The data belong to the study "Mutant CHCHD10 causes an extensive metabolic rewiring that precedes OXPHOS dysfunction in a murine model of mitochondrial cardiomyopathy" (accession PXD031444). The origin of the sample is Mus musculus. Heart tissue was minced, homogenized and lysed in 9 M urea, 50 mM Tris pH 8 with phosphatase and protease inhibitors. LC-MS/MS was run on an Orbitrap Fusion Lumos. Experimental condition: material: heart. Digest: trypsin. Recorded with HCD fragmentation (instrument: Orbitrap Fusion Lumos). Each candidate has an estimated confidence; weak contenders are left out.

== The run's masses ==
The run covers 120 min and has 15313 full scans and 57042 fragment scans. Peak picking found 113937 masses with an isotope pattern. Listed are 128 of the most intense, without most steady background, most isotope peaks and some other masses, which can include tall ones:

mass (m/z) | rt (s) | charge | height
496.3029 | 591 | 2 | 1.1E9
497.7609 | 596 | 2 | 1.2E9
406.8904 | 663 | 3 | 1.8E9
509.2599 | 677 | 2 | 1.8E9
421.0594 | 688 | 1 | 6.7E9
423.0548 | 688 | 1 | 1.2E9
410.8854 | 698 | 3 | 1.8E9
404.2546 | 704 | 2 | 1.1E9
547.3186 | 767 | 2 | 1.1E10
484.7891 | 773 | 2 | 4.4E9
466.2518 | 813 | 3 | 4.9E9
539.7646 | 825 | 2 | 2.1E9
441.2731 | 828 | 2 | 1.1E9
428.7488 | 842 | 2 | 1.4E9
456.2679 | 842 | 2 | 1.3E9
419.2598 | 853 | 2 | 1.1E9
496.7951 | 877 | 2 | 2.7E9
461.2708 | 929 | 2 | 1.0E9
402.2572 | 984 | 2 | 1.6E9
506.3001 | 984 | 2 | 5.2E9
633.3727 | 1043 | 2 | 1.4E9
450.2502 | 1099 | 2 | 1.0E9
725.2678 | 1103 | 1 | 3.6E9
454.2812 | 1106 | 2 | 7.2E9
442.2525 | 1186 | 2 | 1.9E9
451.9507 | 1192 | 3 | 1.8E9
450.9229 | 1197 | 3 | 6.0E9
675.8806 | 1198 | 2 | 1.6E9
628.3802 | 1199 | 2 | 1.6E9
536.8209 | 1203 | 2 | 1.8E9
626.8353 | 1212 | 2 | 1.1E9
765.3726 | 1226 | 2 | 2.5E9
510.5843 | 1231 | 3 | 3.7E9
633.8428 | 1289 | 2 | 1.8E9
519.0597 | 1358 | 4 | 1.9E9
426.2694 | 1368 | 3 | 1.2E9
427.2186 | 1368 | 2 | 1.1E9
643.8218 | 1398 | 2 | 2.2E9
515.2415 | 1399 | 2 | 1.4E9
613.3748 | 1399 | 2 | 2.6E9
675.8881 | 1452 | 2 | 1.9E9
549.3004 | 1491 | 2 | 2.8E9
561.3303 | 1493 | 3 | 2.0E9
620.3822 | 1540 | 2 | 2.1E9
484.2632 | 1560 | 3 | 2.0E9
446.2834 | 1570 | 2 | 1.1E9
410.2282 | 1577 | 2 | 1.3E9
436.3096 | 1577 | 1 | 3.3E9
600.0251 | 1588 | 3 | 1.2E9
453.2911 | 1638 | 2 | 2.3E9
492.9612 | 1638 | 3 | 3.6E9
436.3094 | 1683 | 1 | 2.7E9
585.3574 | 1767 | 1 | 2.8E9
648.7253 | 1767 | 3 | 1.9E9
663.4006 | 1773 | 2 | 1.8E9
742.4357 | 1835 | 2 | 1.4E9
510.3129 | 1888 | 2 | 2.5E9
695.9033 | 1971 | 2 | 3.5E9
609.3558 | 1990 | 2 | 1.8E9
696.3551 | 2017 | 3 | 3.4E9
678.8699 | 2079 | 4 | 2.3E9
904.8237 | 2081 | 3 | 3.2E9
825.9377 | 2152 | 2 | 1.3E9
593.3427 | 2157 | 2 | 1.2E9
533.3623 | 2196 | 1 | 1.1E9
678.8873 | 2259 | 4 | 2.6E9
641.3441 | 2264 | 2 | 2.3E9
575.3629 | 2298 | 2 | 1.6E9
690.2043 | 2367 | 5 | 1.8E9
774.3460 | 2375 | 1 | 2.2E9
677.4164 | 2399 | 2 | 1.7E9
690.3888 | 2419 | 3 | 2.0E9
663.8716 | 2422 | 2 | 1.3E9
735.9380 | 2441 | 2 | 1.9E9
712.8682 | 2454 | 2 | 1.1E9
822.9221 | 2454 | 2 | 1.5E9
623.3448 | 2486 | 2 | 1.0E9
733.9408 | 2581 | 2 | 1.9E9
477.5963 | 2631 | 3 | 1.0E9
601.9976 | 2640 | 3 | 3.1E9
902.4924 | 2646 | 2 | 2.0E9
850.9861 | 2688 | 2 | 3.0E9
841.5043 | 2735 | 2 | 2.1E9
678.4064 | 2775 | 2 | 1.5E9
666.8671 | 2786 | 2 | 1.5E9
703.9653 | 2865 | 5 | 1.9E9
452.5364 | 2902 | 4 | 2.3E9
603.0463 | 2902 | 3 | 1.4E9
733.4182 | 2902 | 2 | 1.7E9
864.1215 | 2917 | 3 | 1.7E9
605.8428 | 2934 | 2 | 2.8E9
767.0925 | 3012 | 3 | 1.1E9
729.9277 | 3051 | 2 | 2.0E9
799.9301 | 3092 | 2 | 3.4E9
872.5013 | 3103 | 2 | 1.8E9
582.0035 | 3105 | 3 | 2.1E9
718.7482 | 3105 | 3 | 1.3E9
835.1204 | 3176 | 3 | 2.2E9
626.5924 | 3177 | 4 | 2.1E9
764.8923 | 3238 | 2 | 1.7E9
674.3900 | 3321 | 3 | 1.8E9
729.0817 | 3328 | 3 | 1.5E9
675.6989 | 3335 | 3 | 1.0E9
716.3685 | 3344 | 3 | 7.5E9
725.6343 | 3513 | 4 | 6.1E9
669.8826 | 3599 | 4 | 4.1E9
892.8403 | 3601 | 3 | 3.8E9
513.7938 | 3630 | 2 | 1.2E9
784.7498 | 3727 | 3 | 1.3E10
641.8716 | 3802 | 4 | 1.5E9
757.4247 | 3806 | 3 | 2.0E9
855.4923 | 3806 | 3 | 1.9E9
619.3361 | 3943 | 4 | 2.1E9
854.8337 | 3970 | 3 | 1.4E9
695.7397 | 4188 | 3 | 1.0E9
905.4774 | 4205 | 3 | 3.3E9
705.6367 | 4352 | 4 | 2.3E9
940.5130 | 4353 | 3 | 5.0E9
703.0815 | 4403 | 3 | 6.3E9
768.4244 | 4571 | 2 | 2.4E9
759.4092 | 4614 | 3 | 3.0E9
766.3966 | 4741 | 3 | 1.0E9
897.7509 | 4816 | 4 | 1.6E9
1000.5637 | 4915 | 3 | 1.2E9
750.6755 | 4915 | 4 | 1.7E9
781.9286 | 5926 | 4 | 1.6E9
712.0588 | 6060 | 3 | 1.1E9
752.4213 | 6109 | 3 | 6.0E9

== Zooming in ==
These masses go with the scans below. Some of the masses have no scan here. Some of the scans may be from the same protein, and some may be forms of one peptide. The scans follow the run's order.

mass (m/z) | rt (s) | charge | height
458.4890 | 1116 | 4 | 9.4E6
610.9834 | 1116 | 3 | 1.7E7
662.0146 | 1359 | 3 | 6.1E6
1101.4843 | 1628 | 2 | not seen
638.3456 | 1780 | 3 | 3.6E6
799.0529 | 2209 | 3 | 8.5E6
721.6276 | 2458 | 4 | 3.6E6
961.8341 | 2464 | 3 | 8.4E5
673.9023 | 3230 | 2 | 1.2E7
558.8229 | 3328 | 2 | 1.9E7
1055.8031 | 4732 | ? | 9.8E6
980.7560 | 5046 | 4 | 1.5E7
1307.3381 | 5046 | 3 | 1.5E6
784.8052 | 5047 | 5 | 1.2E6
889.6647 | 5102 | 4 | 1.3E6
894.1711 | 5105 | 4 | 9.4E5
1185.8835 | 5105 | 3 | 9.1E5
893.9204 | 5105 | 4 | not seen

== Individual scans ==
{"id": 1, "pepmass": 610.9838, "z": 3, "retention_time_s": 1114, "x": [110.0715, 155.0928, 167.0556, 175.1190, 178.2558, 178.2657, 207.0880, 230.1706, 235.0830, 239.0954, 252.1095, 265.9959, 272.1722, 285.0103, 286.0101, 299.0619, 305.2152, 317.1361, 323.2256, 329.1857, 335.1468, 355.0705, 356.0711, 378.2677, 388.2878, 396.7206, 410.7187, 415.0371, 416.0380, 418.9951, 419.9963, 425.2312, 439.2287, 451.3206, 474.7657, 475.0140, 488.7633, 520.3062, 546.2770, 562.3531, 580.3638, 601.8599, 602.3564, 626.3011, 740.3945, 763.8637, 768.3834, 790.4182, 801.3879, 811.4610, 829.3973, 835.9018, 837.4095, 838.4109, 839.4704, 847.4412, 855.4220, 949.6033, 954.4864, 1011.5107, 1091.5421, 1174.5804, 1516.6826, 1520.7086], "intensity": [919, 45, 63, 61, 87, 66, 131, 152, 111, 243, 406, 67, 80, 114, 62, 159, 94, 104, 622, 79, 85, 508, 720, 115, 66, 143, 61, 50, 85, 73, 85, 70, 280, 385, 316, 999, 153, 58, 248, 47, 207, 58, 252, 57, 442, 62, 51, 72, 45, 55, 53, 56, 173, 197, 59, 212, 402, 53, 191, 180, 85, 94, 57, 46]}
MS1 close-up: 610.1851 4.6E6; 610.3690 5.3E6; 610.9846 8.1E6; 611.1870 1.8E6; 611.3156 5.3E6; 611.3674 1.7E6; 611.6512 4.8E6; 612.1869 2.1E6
First choice: [TMTpro]-HNTYGVDC[Carbamidomethyl]EK[TMTpro] - almost certain
Source protein: Laminin subunit gamma-1 (Lamc1, P02468)
Explained peaks:
451.3206 y1 +K[TMTpro]
580.3638 y2 +E
740.3945 y3 +C[Carbamidomethyl]
855.4220 y4 +D
954.4864 y5 +V
1011.5107 y6 +G
1174.5804 y7 +Y
329.1857 b3 2+ +[TMTpro]-HNT
410.7187 b4 2+ +Y
439.2287 b5 2+ +G
488.7633 b6 2+ +V
1091.5421 b7 +D
546.2770 b7 2+
562.3531 y2-H2O
837.4095 y4-H2O
110.0715 H immonium
305.2152 intact tag

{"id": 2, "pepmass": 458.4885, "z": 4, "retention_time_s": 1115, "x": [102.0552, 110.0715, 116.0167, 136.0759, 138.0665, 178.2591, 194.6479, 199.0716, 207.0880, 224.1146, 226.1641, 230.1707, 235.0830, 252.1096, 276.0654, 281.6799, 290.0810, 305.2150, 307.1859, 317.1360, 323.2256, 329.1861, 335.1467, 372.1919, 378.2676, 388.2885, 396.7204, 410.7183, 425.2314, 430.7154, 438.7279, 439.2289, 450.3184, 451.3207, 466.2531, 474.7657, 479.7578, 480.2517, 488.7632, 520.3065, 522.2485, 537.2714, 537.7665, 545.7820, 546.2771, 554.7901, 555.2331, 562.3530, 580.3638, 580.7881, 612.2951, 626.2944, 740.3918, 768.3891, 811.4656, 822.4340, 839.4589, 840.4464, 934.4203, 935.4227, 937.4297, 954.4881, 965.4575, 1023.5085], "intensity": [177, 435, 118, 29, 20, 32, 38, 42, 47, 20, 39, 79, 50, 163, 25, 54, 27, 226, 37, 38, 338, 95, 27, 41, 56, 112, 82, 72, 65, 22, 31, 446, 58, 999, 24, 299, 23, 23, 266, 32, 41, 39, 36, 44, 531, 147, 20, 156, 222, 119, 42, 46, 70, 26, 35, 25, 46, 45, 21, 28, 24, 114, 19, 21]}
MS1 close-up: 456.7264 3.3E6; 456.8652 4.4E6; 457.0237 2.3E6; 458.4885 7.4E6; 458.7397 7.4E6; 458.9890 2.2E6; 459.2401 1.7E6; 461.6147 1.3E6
The same neutral mass as scan 1, in a different charge state and at about the same time. The peaks in common include that scan's b4 2+, b5 2+, b6 2+, b7 2+, y1, y2, y3 and y5.
First choice: [TMTpro]-HNTYGVDC[Carbamidomethyl]EK[TMTpro] - almost certain
Source protein: Laminin subunit gamma-1 (Lamc1, P02468)
Explained peaks:
451.3207 y1 +K[TMTpro]
226.1641 y1 2+
580.3638 y2 +E
740.3918 y3 +C[Carbamidomethyl]
954.4881 y5 +VD
329.1861 b3 2+ +[TMTpro]-HNT
410.7183 b4 2+ +Y
439.2289 b5 2+ +G
488.7632 b6 2+ +V
546.2771 b7 2+ +D
626.2944 b8 2+ +C[Carbamidomethyl]
562.3530 y2-H2O
281.6799 y2-H2O 2+
430.7154 b5-NH3 2+
479.7578 b6-H2O 2+
480.2517 b6-NH3 2+
537.2714 b7-H2O 2+
537.7665 b7-NH3 2+
276.0654 int(DC[Carbamidomethyl])
290.0810 int(C[Carbamidomethyl]E)
102.0552 E immonium
110.0715 H immonium
136.0759 Y immonium
305.2150 intact tag

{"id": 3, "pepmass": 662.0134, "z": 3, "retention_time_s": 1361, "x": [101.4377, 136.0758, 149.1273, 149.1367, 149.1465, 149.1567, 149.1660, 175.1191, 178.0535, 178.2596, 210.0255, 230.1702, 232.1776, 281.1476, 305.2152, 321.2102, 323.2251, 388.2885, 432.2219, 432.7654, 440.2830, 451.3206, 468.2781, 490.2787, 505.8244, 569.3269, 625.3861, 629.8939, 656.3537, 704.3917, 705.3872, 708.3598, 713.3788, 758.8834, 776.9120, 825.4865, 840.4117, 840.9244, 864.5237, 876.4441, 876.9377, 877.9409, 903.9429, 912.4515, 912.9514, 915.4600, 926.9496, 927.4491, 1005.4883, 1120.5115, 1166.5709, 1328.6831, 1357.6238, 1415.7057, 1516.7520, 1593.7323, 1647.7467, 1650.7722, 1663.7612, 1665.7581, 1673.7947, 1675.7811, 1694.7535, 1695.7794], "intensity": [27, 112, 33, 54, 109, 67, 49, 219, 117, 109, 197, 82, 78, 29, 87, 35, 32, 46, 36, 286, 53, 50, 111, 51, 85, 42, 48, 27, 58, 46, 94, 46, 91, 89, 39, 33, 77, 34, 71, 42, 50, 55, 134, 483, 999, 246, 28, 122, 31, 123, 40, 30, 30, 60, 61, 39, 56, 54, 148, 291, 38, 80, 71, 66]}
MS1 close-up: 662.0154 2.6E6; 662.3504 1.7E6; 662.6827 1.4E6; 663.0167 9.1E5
First choice: [TMTpro]-YTSGYEDK[TMTpro]QER - almost certain
Source protein: Actin-binding LIM protein 1 (Ablim1, Q8K4G5)
Explained peaks:
175.1191 y1 +R
432.2219 y3 +QE
864.5237 y4 +K[TMTpro]
432.7654 y4 2+
490.2787 y5 2+ +D
1328.6831 y8 +GYE
1415.7057 y9 +S
708.3598 y9 2+
1516.7520 y10 +T
758.8834 y10 2+
468.2781 b1 +[TMTpro]-Y
569.3269 b2 +T
656.3537 b3 +S
713.3788 b4 +G
876.4441 b5 +Y
1005.4883 b6 +E
1120.5115 b7 +D
776.9120 b8 2+ +K[TMTpro]
440.2830 a1
136.0758 Y immonium
305.2152 intact tag

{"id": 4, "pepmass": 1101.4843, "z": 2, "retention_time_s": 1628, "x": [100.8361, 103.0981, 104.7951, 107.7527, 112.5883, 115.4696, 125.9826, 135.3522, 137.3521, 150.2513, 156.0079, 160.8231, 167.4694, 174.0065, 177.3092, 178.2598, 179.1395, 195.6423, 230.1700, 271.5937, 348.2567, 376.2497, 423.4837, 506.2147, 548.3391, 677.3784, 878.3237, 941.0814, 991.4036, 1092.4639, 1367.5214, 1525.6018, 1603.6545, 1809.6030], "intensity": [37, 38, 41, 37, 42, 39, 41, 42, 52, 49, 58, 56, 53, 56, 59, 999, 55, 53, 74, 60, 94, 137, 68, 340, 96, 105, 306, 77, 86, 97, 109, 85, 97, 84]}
First choice: [TMTpro]-ATAESASEC[Carbamidomethyl]LPC[Carbamidomethyl]DC[Carbamidomethyl]NGR - highly likely
Source protein: a variant or close relative of Laminin subunit gamma-1 (Lamc1, P02468)
Explained peaks:
506.2147 y4
878.3237 y7 +PC[Carbamidomethyl]D
991.4036 y8 +L
1367.5214 y11 +SEC[Carbamidomethyl]
1525.6018 y13 +SA
376.2497 b1 +[TMTpro]-A
548.3391 b3 +TA
677.3784 b4 +E
348.2567 a1
1092.4639 p-H2O 2+

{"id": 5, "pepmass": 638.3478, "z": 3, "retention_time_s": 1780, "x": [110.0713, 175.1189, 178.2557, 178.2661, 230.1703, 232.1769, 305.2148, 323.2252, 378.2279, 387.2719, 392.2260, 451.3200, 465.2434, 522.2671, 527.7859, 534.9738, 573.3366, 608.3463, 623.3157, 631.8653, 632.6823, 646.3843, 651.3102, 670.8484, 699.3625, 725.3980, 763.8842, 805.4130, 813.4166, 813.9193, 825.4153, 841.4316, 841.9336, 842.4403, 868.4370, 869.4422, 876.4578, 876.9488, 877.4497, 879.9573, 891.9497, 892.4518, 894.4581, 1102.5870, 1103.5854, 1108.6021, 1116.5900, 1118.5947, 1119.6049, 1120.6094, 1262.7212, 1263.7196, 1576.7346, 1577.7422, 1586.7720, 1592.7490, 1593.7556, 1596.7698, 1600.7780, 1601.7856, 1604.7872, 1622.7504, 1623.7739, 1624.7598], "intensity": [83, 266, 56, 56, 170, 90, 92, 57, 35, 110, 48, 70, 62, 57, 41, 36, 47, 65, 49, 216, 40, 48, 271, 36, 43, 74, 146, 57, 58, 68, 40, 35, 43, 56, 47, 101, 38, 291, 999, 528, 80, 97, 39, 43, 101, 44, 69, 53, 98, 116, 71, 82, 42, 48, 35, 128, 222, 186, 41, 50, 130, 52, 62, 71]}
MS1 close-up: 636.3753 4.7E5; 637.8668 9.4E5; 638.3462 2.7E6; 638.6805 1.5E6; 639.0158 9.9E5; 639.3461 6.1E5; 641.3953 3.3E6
First choice: [TMTpro]-C[Carbamidomethyl]GEPC[Carbamidomethyl]K[TMTpro]GEVLR - almost certain
Source protein: Actin-binding LIM protein 1 (Ablim1, Q8K4G5)
Explained peaks:
175.1189 y1 +R
387.2719 y3 +VL
573.3366 y5 +GE
1262.7212 y8 +PC[Carbamidomethyl]K[TMTpro]
631.8653 y8 2+
465.2434 b1 +[TMTpro]-C[Carbamidomethyl]
522.2671 b2 +G
651.3102 b3 +E
670.8484 b6 2+ +PC[Carbamidomethyl]K[TMTpro]
699.3625 b7 2+ +G
763.8842 b8 2+ +E
813.4166 b9 2+ +V
623.3157 a3
876.4578 int(PC[Carbamidomethyl]K[TMTpro]GE)
305.2148 intact tag
813.9193 b9 2+ M+1
1263.7196 y8 M+1

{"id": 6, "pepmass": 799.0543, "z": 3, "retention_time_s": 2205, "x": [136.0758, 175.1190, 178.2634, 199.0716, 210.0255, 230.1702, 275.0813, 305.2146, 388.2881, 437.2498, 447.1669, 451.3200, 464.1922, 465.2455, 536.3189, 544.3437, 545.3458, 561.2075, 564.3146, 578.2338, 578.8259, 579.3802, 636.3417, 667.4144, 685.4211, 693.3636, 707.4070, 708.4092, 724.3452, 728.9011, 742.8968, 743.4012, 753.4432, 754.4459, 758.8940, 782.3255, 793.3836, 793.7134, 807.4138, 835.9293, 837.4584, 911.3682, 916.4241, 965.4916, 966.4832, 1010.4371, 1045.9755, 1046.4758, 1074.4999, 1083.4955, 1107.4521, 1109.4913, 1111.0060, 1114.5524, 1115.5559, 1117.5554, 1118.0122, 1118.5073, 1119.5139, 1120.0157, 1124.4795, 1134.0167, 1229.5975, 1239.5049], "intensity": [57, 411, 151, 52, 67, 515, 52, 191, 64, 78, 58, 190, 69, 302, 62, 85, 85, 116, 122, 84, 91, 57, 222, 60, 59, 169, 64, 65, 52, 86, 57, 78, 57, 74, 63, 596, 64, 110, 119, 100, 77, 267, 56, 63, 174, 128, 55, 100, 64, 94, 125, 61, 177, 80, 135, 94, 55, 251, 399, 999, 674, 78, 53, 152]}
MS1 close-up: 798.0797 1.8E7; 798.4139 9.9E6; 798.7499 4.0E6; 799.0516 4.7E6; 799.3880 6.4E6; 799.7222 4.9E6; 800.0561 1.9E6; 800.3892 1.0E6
First choice: [TMTpro]-C[Carbamidomethyl]VC[Carbamidomethyl]K[TMTpro]DNVEGFNC[Carbamidomethyl]ER - almost certain
Source protein: Laminin subunit gamma-1 (Lamc1, P02468)
Explained peaks:
175.1190 y1 +R
464.1922 y3 +C[Carbamidomethyl]E
578.2338 y4 +N
782.3255 y6 +GF
911.3682 y7 +E
1010.4371 y8 +V
1124.4795 y9 +N
1239.5049 y10 +D
916.4241 y12 2+ +C[Carbamidomethyl]K[TMTpro]
465.2455 b1 +[TMTpro]-C[Carbamidomethyl]
564.3146 b2 +V
724.3452 b3 +C[Carbamidomethyl]
578.8259 b4 2+ +K[TMTpro]
636.3417 b5 2+ +D
693.3636 b6 2+ +N
742.8968 b7 2+ +V
807.4138 b8 2+ +E
835.9293 b9 2+ +G
966.4832 b11 2+ +FN
447.1669 y3-NH3
561.2075 y4-NH3
1107.4521 y9-NH3
437.2498 a1
536.3189 a2
793.3836 p-NH3 3+
275.0813 int(NC[Carbamidomethyl])
305.2146 intact tag
743.4012 b7 2+ M+1
793.7134 p-NH3 3+ M+1

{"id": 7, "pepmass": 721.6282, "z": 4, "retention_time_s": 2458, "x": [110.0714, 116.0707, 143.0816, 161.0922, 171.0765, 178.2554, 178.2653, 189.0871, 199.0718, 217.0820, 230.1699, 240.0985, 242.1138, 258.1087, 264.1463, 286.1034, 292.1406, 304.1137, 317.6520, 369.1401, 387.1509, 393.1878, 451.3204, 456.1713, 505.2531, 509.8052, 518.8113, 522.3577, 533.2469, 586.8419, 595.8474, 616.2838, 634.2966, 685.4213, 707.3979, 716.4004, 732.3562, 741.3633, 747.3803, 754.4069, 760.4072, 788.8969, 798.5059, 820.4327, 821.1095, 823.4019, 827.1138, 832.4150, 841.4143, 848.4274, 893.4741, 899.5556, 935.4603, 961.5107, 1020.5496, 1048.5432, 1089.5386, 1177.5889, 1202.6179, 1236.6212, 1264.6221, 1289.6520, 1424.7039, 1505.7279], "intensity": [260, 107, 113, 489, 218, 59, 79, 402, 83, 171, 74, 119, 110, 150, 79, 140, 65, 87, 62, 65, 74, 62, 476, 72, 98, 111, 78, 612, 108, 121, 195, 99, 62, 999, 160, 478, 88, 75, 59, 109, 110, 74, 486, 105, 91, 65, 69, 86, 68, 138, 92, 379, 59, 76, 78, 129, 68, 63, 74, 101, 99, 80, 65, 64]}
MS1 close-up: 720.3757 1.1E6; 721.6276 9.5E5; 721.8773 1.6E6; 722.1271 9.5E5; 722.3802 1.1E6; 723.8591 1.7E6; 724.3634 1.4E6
First choice: TSSESIYSRPGSSIPGSPGHTIYAK[TMTpro] - highly likely
Source protein: Actin-binding LIM protein 1 (Ablim1, Q8K4G5)
Explained peaks:
451.3204 y1 +K[TMTpro]
522.3577 y2 +A
685.4213 y3 +Y
798.5059 y4 +I
899.5556 y5 +T
518.8113 y6 2+ +H
595.8474 y8 2+ +PG
716.4004 y11 2+ +PGS
760.4072 y19 3+
827.1138 y21 3+ +SI
189.0871 b2 +TS
509.8052 y6-H2O 2+
586.8419 y8-H2O 2+
707.3979 y11-H2O 2+
171.0765 b2-H2O
258.1087 b3-H2O
387.1509 b4-H2O
161.0922 a2
199.0718 int(SE-H2O)
217.0820 int(SE)
242.1138 int(PGS)
286.1034 int(SSE-H2O)
292.1406 int(PGH)
304.1137 int(SSE)
393.1878 int(PGHT)
533.2469 int(PGSPGH)
110.0714 H immonium

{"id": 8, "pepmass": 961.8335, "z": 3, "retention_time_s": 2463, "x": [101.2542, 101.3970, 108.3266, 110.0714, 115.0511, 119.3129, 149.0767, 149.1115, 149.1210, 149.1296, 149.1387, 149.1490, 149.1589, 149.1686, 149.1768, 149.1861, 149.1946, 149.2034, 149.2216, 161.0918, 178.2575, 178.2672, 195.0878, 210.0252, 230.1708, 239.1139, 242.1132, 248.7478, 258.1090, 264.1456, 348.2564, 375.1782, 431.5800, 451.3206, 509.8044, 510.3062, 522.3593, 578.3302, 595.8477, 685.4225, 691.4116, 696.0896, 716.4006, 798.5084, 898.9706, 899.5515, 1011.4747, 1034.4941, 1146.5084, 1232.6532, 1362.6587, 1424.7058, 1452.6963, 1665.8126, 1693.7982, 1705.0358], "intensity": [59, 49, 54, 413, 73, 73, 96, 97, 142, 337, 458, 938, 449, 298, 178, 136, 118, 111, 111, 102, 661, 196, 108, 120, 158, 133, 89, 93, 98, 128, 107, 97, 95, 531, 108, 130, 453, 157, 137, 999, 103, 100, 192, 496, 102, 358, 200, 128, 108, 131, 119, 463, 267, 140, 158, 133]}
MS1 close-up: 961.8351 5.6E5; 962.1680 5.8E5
The same neutral mass as scan 7, at another charge and at about the same time. The peaks in common include that scan's y1, y2, y3, y4, y5, y8 2+ and y11 2+.
First choice: TSSESIYSRPGSSIPGSPGHTIYAK[TMTpro] - highly likely
Source protein: Actin-binding LIM protein 1 (Ablim1, Q8K4G5)
Explained peaks:
451.3206 y1 +K[TMTpro]
522.3593 y2 +A
685.4225 y3 +Y
798.5084 y4 +I
899.5515 y5 +T
595.8477 y8 2+ +PGH
716.4006 y11 2+ +PGS
1011.4747 b9
1452.6963 b14
1693.7982 b17 +PGS
509.8044 y6-H2O 2+
258.1090 b3-H2O
1034.4941 b21-H2O 2+
161.0918 a2
1424.7058 a14
1665.8126 a17
242.1132 int(PGS)
110.0714 H immonium
510.3062 y6-H2O 2+ M+1

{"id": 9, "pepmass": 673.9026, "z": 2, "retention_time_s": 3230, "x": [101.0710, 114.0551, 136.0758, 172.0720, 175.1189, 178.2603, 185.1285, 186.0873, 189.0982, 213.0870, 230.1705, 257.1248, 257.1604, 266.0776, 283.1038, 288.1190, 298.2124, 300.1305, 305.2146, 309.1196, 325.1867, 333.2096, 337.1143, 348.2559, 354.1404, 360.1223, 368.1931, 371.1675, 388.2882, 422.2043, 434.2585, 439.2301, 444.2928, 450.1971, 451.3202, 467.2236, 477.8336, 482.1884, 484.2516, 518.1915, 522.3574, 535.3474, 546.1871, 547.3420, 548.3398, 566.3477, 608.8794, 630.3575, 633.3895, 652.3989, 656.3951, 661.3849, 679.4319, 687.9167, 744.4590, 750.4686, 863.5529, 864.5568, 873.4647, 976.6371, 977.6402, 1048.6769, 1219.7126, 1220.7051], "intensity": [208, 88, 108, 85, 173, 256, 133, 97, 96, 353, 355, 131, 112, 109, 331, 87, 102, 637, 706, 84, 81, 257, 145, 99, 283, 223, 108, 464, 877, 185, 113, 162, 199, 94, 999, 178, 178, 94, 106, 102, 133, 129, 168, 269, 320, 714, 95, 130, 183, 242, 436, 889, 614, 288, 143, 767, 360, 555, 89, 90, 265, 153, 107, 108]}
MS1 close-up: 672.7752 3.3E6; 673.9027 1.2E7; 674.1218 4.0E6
First choice: NGQALLALDK[TMTpro] - almost certain
Source protein: Actin-binding LIM protein 1 (Ablim1, Q8K4G5)
Explained peaks:
451.3202 y1 +K[TMTpro]
566.3477 y2 +D
679.4319 y3 +L
750.4686 y4 +A
863.5529 y5 +L
976.6371 y6 +L
172.0720 b2 +NG
300.1305 b3 +Q
371.1675 b4 +A
484.2516 b5 +L
548.3398 y2-H2O
283.1038 b3-NH3
354.1404 b4-NH3
467.2236 b5-NH3
257.1248 int(GQA)
298.2124 int(ALL)
101.0710 Q immonium
305.2146 intact tag

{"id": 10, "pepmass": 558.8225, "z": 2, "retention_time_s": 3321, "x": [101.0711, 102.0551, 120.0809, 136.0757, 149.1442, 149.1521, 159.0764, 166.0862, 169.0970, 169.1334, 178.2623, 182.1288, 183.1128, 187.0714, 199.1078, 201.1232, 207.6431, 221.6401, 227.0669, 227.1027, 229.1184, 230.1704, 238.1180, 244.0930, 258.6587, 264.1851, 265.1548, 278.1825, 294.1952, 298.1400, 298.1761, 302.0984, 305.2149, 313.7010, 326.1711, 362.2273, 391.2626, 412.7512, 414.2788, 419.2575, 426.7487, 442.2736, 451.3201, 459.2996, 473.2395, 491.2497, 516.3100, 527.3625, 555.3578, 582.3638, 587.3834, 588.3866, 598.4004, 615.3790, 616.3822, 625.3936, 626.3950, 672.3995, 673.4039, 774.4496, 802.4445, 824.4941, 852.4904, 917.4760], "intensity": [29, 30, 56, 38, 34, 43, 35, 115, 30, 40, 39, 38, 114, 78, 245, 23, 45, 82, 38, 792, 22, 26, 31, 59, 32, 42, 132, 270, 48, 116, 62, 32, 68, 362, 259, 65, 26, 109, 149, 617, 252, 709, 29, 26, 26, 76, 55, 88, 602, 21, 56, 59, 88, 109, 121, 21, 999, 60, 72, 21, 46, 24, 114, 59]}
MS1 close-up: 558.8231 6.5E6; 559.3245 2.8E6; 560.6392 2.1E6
First choice: [TMTpro]-HLAPEVF - almost certain
Source protein: Actin-binding LIM protein 1 (Ablim1, Q8K4G5)
Explained peaks:
166.0862 y1 +F
265.1548 y2 +V
491.2497 y4 +PE
442.2736 b1 +[TMTpro]-H
555.3578 b2 +L
626.3950 b3 +A
362.2273 b4 2+ +P
852.4904 b5 +E
426.7487 b5 2+
473.2395 y4-H2O
414.2788 a1
527.3625 a2
598.4004 a3
824.4941 a5
169.0970 int(AP)
199.1078 int(PE-CO)
201.1232 int(EV-CO)
227.1027 int(PE)
229.1184 int(EV)
298.1400 int(APE)
326.1711 int(PEV)
102.0551 E immonium
120.0809 F immonium
305.2149 intact tag

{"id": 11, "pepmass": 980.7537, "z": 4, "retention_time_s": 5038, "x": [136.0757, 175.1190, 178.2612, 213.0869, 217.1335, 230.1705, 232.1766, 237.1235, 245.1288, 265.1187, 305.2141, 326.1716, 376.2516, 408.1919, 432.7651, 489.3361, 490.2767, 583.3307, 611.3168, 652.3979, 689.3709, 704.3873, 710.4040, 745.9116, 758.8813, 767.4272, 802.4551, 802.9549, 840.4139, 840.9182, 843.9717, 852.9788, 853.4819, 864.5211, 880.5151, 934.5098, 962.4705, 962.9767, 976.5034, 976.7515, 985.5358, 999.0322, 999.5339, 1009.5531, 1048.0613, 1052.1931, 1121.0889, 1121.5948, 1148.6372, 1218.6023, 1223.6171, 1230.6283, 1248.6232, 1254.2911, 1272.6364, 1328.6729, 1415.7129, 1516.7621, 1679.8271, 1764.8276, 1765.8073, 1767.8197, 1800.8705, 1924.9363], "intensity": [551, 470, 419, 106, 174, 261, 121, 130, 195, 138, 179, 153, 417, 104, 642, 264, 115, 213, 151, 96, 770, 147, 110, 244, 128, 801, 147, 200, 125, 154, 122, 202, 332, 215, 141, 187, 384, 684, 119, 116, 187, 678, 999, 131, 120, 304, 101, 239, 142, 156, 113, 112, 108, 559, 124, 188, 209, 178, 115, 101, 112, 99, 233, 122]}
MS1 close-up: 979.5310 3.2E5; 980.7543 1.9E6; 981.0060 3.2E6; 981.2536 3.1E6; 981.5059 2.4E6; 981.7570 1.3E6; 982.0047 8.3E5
Compared with scan 3, this peptide measures about 1935.97 Da heavier. Shared peaks include that scan's y1, y4, y4 2+, y5 2+, y8, y9, y10 and y10 2+.
First choice: [TMTpro]-AIYDIERPDLITYEPFYTSGYEDK[TMTpro]QER - almost certain
Source protein: Actin-binding LIM protein 1 (Ablim1, Q8K4G5)
Explained peaks:
175.1190 y1 +R
864.5211 y4 +K[TMTpro]QE
432.7651 y4 2+
490.2767 y5 2+ +D
1328.6729 y8 +GYE
1415.7129 y9 +S
1516.7621 y10 +T
758.8813 y10 2+
1679.8271 y11 +Y
840.4139 y11 2+
962.4705 y13 2+ +PF
376.2516 b1 +[TMTpro]-A
489.3361 b2 +I
652.3979 b3 +Y
767.4272 b4 +D
880.5151 b5 +I
1009.5531 b6 +E
583.3307 b7 2+ +R
689.3709 b9 2+ +PD
745.9116 b10 2+ +L
802.4551 b11 2+ +I
852.9788 b12 2+ +T
934.5098 b13 2+ +Y
999.0322 b14 2+ +E
1121.0889 b16 2+ +PF
1148.6372 b7-NH3
843.9717 b12-H2O 2+
976.5034 p-NH3 4+
213.0869 int(PD)
217.1335 int(PF-CO)
237.1235 int(TY-CO)
245.1288 int(PF)
265.1187 int(TY)
326.1716 int(PDL)
408.1919 int(PFY)
136.0757 Y immonium
305.2141 intact tag
802.9549 b11 2+ M+1
840.9182 y11 2+ M+1
853.4819 b12 2+ M+1
962.9767 y13 2+ M+1
976.7515 p-NH3 4+ M+1
999.5339 b14 2+ M+1
1121.5948 b16 2+ M+1

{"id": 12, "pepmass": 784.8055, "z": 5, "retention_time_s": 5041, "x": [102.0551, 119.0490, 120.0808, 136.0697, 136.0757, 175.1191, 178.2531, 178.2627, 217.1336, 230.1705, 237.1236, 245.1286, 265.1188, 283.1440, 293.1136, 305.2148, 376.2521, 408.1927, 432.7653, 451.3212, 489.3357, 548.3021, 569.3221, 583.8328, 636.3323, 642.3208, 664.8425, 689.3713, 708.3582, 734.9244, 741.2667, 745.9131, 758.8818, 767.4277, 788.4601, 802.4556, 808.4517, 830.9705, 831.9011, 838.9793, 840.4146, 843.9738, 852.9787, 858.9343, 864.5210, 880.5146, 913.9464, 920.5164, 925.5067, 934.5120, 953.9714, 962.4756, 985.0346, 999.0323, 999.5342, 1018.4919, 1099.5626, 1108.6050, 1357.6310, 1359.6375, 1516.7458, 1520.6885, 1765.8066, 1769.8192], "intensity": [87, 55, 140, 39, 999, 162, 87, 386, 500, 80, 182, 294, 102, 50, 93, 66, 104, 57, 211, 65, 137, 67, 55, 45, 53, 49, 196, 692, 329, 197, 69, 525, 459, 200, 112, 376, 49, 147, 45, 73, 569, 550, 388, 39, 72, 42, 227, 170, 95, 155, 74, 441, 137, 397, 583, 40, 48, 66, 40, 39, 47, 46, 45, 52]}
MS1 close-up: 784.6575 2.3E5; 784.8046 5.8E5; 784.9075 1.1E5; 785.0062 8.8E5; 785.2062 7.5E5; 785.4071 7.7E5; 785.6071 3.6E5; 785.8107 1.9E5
Same neutral mass as scan 11, at another charge and at about the same time. The peaks in common include that scan's b14 2+, y1, y4, y4 2+, y10, y10 2+, y11 2+ and y13 2+.
First choice: [TMTpro]-AIYDIERPDLITYEPFYTSGYEDK[TMTpro]QER - almost certain
Source protein: Actin-binding LIM protein 1 (Ablim1, Q8K4G5)
Explained peaks:
175.1191 y1 +R
864.5210 y4 +K[TMTpro]QE
432.7653 y4 2+
636.3323 y7 2+ +YED
664.8425 y8 2+ +G
708.3582 y9 2+ +S
1516.7458 y10 +T
758.8818 y10 2+
840.4146 y11 2+ +Y
913.9464 y12 2+ +F
962.4756 y13 2+ +P
376.2521 b1 +[TMTpro]-A
489.3357 b2 +I
767.4277 b4 +YD
880.5146 b5 +I
689.3713 b9 2+
745.9131 b10 2+ +L
802.4556 b11 2+ +I
852.9787 b12 2+ +T
934.5120 b13 2+ +Y
999.0323 b14 2+ +E
831.9011 y11-NH3 2+
1018.4919 y14-NH3 2+
843.9738 b12-H2O 2+
925.5067 b13-H2O 2+
217.1336 int(PF-CO)
237.1236 int(TY-CO)
245.1286 int(PF)
265.1188 int(TY)
293.1136 int(YE)
408.1927 int(PFY)
102.0551 E immonium
120.0808 F immonium
136.0757 Y immonium
305.2148 intact tag
999.5342 b14 2+ M+1

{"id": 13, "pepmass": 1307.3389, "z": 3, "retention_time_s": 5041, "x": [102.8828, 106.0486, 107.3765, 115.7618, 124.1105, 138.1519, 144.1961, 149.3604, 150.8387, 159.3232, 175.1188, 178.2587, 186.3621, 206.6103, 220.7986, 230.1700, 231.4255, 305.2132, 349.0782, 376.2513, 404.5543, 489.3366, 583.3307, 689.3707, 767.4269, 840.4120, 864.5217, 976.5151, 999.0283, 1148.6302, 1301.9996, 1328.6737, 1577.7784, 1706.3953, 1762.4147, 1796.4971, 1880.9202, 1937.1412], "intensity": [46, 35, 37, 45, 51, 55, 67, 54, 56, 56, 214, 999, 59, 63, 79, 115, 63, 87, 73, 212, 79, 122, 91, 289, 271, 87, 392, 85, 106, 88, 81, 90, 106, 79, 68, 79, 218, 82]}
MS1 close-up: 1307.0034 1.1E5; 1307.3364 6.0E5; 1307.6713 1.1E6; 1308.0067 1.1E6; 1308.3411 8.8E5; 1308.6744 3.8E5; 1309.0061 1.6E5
The same neutral mass as scan 12, at another charge and at about the same time. The peaks in common include scan 12's b1, b2, b4, b9 2+, b14 2+, y1, y4 and y11 2+.
First choice: [TMTpro]-AIYDIERPDLITYEPFYTSGYEDK[TMTpro]QER - highly likely
Source protein: Actin-binding LIM protein 1 (Ablim1, Q8K4G5)
Explained peaks:
175.1188 y1 +R
864.5217 y4 +K[TMTpro]QE
1328.6737 y8
840.4120 y11 2+ +YTS
376.2513 b1 +[TMTpro]-A
489.3366 b2 +I
767.4269 b4 +YD
583.3307 b7 2+ +IER
689.3707 b9 2+ +PD
999.0283 b14 2+
1148.6302 b7-NH3
305.2132 intact tag

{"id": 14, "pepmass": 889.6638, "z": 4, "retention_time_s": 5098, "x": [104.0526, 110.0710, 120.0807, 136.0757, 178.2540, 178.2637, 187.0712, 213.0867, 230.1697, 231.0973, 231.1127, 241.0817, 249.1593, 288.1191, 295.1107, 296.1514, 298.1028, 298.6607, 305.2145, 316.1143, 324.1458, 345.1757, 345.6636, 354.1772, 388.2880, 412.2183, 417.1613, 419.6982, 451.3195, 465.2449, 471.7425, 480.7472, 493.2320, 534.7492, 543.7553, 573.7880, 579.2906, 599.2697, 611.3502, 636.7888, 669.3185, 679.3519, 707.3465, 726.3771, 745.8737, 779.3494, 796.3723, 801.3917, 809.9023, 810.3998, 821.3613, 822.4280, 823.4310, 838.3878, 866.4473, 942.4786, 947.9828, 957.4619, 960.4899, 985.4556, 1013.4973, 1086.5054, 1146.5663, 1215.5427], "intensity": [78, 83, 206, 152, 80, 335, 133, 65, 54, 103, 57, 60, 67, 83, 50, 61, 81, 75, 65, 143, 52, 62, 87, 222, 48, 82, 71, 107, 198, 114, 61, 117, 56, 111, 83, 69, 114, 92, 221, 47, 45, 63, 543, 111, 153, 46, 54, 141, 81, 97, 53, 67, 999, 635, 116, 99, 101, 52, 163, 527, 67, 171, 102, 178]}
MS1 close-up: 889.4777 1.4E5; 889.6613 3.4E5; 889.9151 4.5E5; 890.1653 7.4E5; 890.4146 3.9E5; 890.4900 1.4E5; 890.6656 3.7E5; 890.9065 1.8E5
First choice: [TMTpro]-C[Carbamidomethyl]NQMFTEGEEMYLQGSTVWHPDC[Carbamidomethyl]K[TMTpro] - almost certain
Source protein: Actin-binding LIM protein 1 (Ablim1, Q8K4G5)
Explained peaks:
451.3195 y1 +K[TMTpro]
611.3502 y2 +C[Carbamidomethyl]
726.3771 y3 +D
823.4310 y4 +P
412.2183 y4 2+
960.4899 y5 +H
480.7472 y5 2+
1146.5663 y6 +W
573.7880 y6 2+
745.8737 y10 2+
809.9023 y11 2+ +Q
866.4473 y12 2+ +L
947.9828 y13 2+ +Y
1013.4973 y14 2+ +M
465.2449 b1 +[TMTpro]-C[Carbamidomethyl]
579.2906 b2 +N
707.3465 b3 +Q
838.3878 b4 +M
985.4556 b5 +F
1086.5054 b6 +T
1215.5427 b7 +E
942.4786 y5-H2O
471.7425 y5-H2O 2+
801.3917 y11-NH3 2+
821.3613 b4-NH3
679.3519 a3
957.4619 a5
187.0712 int(EG)
213.0867 int(PD)
231.0973 int(TE)
288.1191 int(TEG)
295.1107 int(MY)
296.1514 int(WH-CO)
298.1028 int(EGE-H2O)
316.1143 int(EGE)
324.1458 int(WH)
345.1757 int(GSTV)
417.1613 int(TEGE)
104.0526 M immonium
110.0710 H immonium
120.0807 F immonium
136.0757 Y immonium
305.2145 intact tag
810.3998 y11 2+ M+1

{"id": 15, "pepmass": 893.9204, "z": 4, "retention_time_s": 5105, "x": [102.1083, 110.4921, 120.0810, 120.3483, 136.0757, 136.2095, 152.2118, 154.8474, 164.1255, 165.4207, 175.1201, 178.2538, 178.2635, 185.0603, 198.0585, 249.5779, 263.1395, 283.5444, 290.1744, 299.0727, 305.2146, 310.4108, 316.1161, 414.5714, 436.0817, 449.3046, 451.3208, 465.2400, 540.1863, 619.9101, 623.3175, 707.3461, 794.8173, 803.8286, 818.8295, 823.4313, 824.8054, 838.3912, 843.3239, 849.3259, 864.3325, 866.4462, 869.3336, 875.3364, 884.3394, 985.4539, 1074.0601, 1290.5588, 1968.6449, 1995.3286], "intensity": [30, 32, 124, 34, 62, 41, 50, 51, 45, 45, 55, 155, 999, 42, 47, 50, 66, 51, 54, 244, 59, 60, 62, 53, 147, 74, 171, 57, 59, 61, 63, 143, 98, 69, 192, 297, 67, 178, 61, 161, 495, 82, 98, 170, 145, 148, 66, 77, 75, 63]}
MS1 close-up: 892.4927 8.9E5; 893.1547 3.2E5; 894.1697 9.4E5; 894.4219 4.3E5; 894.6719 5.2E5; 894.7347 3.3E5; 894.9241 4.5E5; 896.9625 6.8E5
First choice: [TMTpro]-C[Carbamidomethyl]NQMFTEGEEM[Oxidation]YLQGSTVWHPDC[Carbamidomethyl]K[TMTpro] as its M+1 isotope - more likely than not
Source protein: Actin-binding LIM protein 1 (Ablim1, Q8K4G5), if the peptide is right
Explained peaks:
451.3208 y1 +K[TMTpro]
823.4313 y4 +PDC[Carbamidomethyl]
623.3175 y7 2+ +VWH
866.4462 y12 2+
465.2400 b1 +[TMTpro]-C[Carbamidomethyl]
707.3461 b3 +NQ
838.3912 b4 +M
985.4539 b5 +F
316.1161 int(EGE)
120.0810 F immonium
136.0757 Y immonium
305.2146 intact tag

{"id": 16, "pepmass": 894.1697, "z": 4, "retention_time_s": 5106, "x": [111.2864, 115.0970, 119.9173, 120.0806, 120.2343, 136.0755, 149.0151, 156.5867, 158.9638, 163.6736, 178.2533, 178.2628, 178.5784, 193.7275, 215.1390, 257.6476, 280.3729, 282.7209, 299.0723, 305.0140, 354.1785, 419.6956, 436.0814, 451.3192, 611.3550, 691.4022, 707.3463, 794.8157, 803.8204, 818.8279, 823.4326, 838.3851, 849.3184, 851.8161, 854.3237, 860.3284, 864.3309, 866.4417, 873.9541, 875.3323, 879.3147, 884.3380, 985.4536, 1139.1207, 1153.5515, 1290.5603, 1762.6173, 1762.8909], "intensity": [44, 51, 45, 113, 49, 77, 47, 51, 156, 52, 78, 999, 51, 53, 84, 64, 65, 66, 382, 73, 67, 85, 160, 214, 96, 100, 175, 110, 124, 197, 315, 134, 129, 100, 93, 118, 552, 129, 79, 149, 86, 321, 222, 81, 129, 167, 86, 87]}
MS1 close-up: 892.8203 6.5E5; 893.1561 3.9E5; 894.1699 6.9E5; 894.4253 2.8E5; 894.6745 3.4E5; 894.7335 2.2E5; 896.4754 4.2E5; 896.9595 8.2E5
First choice: [TMTpro]-C[Carbamidomethyl]NQMFTEGEEM[Oxidation]YLQGSTVWHPDC[Carbamidomethyl]K[TMTpro] as its M+2 isotope - highly likely
Source protein: Actin-binding LIM protein 1 (Ablim1, Q8K4G5)
Explained peaks:
451.3192 y1 +K[TMTpro]
611.3550 y2 +C[Carbamidomethyl]
823.4326 y4 +PD
866.4417 y12 2+
707.3463 b3 +[TMTpro]-C[Carbamidomethyl]NQ
838.3851 b4 +M
985.4536 b5 +F
120.0806 F immonium
136.0755 Y immonium

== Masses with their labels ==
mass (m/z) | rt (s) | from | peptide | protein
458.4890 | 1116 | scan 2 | [TMTpro]-HNTYGVDC[Carbamidomethyl]EK[TMTpro] | Lamc1
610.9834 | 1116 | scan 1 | [TMTpro]-HNTYGVDC[Carbamidomethyl]EK[TMTpro] | Lamc1
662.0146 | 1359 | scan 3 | [TMTpro]-YTSGYEDK[TMTpro]QER | Ablim1
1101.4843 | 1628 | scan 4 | [TMTpro]-ATAESASEC[Carbamidomethyl]LPC[Carbamidomethyl]DC[Carbamidomethyl]NGR | a variant or close relative of Lamc1
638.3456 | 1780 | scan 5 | [TMTpro]-C[Carbamidomethyl]GEPC[Carbamidomethyl]K[TMTpro]GEVLR | Ablim1
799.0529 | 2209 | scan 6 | [TMTpro]-C[Carbamidomethyl]VC[Carbamidomethyl]K[TMTpro]DNVEGFNC[Carbamidomethyl]ER | Lamc1
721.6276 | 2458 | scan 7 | TSSESIYSRPGSSIPGSPGHTIYAK[TMTpro] | Ablim1
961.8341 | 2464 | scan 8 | TSSESIYSRPGSSIPGSPGHTIYAK[TMTpro] | Ablim1
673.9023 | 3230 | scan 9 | NGQALLALDK[TMTpro] | Ablim1
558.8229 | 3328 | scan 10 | [TMTpro]-HLAPEVF | Ablim1
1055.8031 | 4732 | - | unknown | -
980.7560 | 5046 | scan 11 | [TMTpro]-AIYDIERPDLITYEPFYTSGYEDK[TMTpro]QER | Ablim1
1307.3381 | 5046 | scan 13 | [TMTpro]-AIYDIERPDLITYEPFYTSGYEDK[TMTpro]QER | Ablim1
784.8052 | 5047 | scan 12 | [TMTpro]-AIYDIERPDLITYEPFYTSGYEDK[TMTpro]QER | Ablim1
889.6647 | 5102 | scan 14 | [TMTpro]-C[Carbamidomethyl]NQMFTEGEEMYLQGSTVWHPDC[Carbamidomethyl]K[TMTpro] | Ablim1
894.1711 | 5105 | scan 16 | [TMTpro]-C[Carbamidomethyl]NQMFTEGEEM[Oxidation]YLQGSTVWHPDC[Carbamidomethyl]K[TMTpro] as its M+2 isotope | Ablim1
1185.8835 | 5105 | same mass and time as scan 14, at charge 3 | [TMTpro]-C[Carbamidomethyl]NQMFTEGEEMYLQGSTVWHPDC[Carbamidomethyl]K[TMTpro] | Ablim1
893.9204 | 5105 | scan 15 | [TMTpro]-C[Carbamidomethyl]NQMFTEGEEM[Oxidation]YLQGSTVWHPDC[Carbamidomethyl]K[TMTpro] as its M+1 isotope (uncertain) | Ablim1, if the peptide is right

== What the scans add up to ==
- Scans 1, 2, 4 and 6: 3 peptides of Laminin subunit gamma-1 (Lamc1, P02468) or of its close relatives.
- Scans 3, 5, 7, 8, 9, 10, 11, 12, 13, 14 and 16: 7 peptides of Actin-binding LIM protein 1 (Ablim1, Q8K4G5). These scans cover residues 102-112, 235-244, 314-337, 395-419, 438-464 and 826-832 of its 861 residues. Scan 15 may belong here too.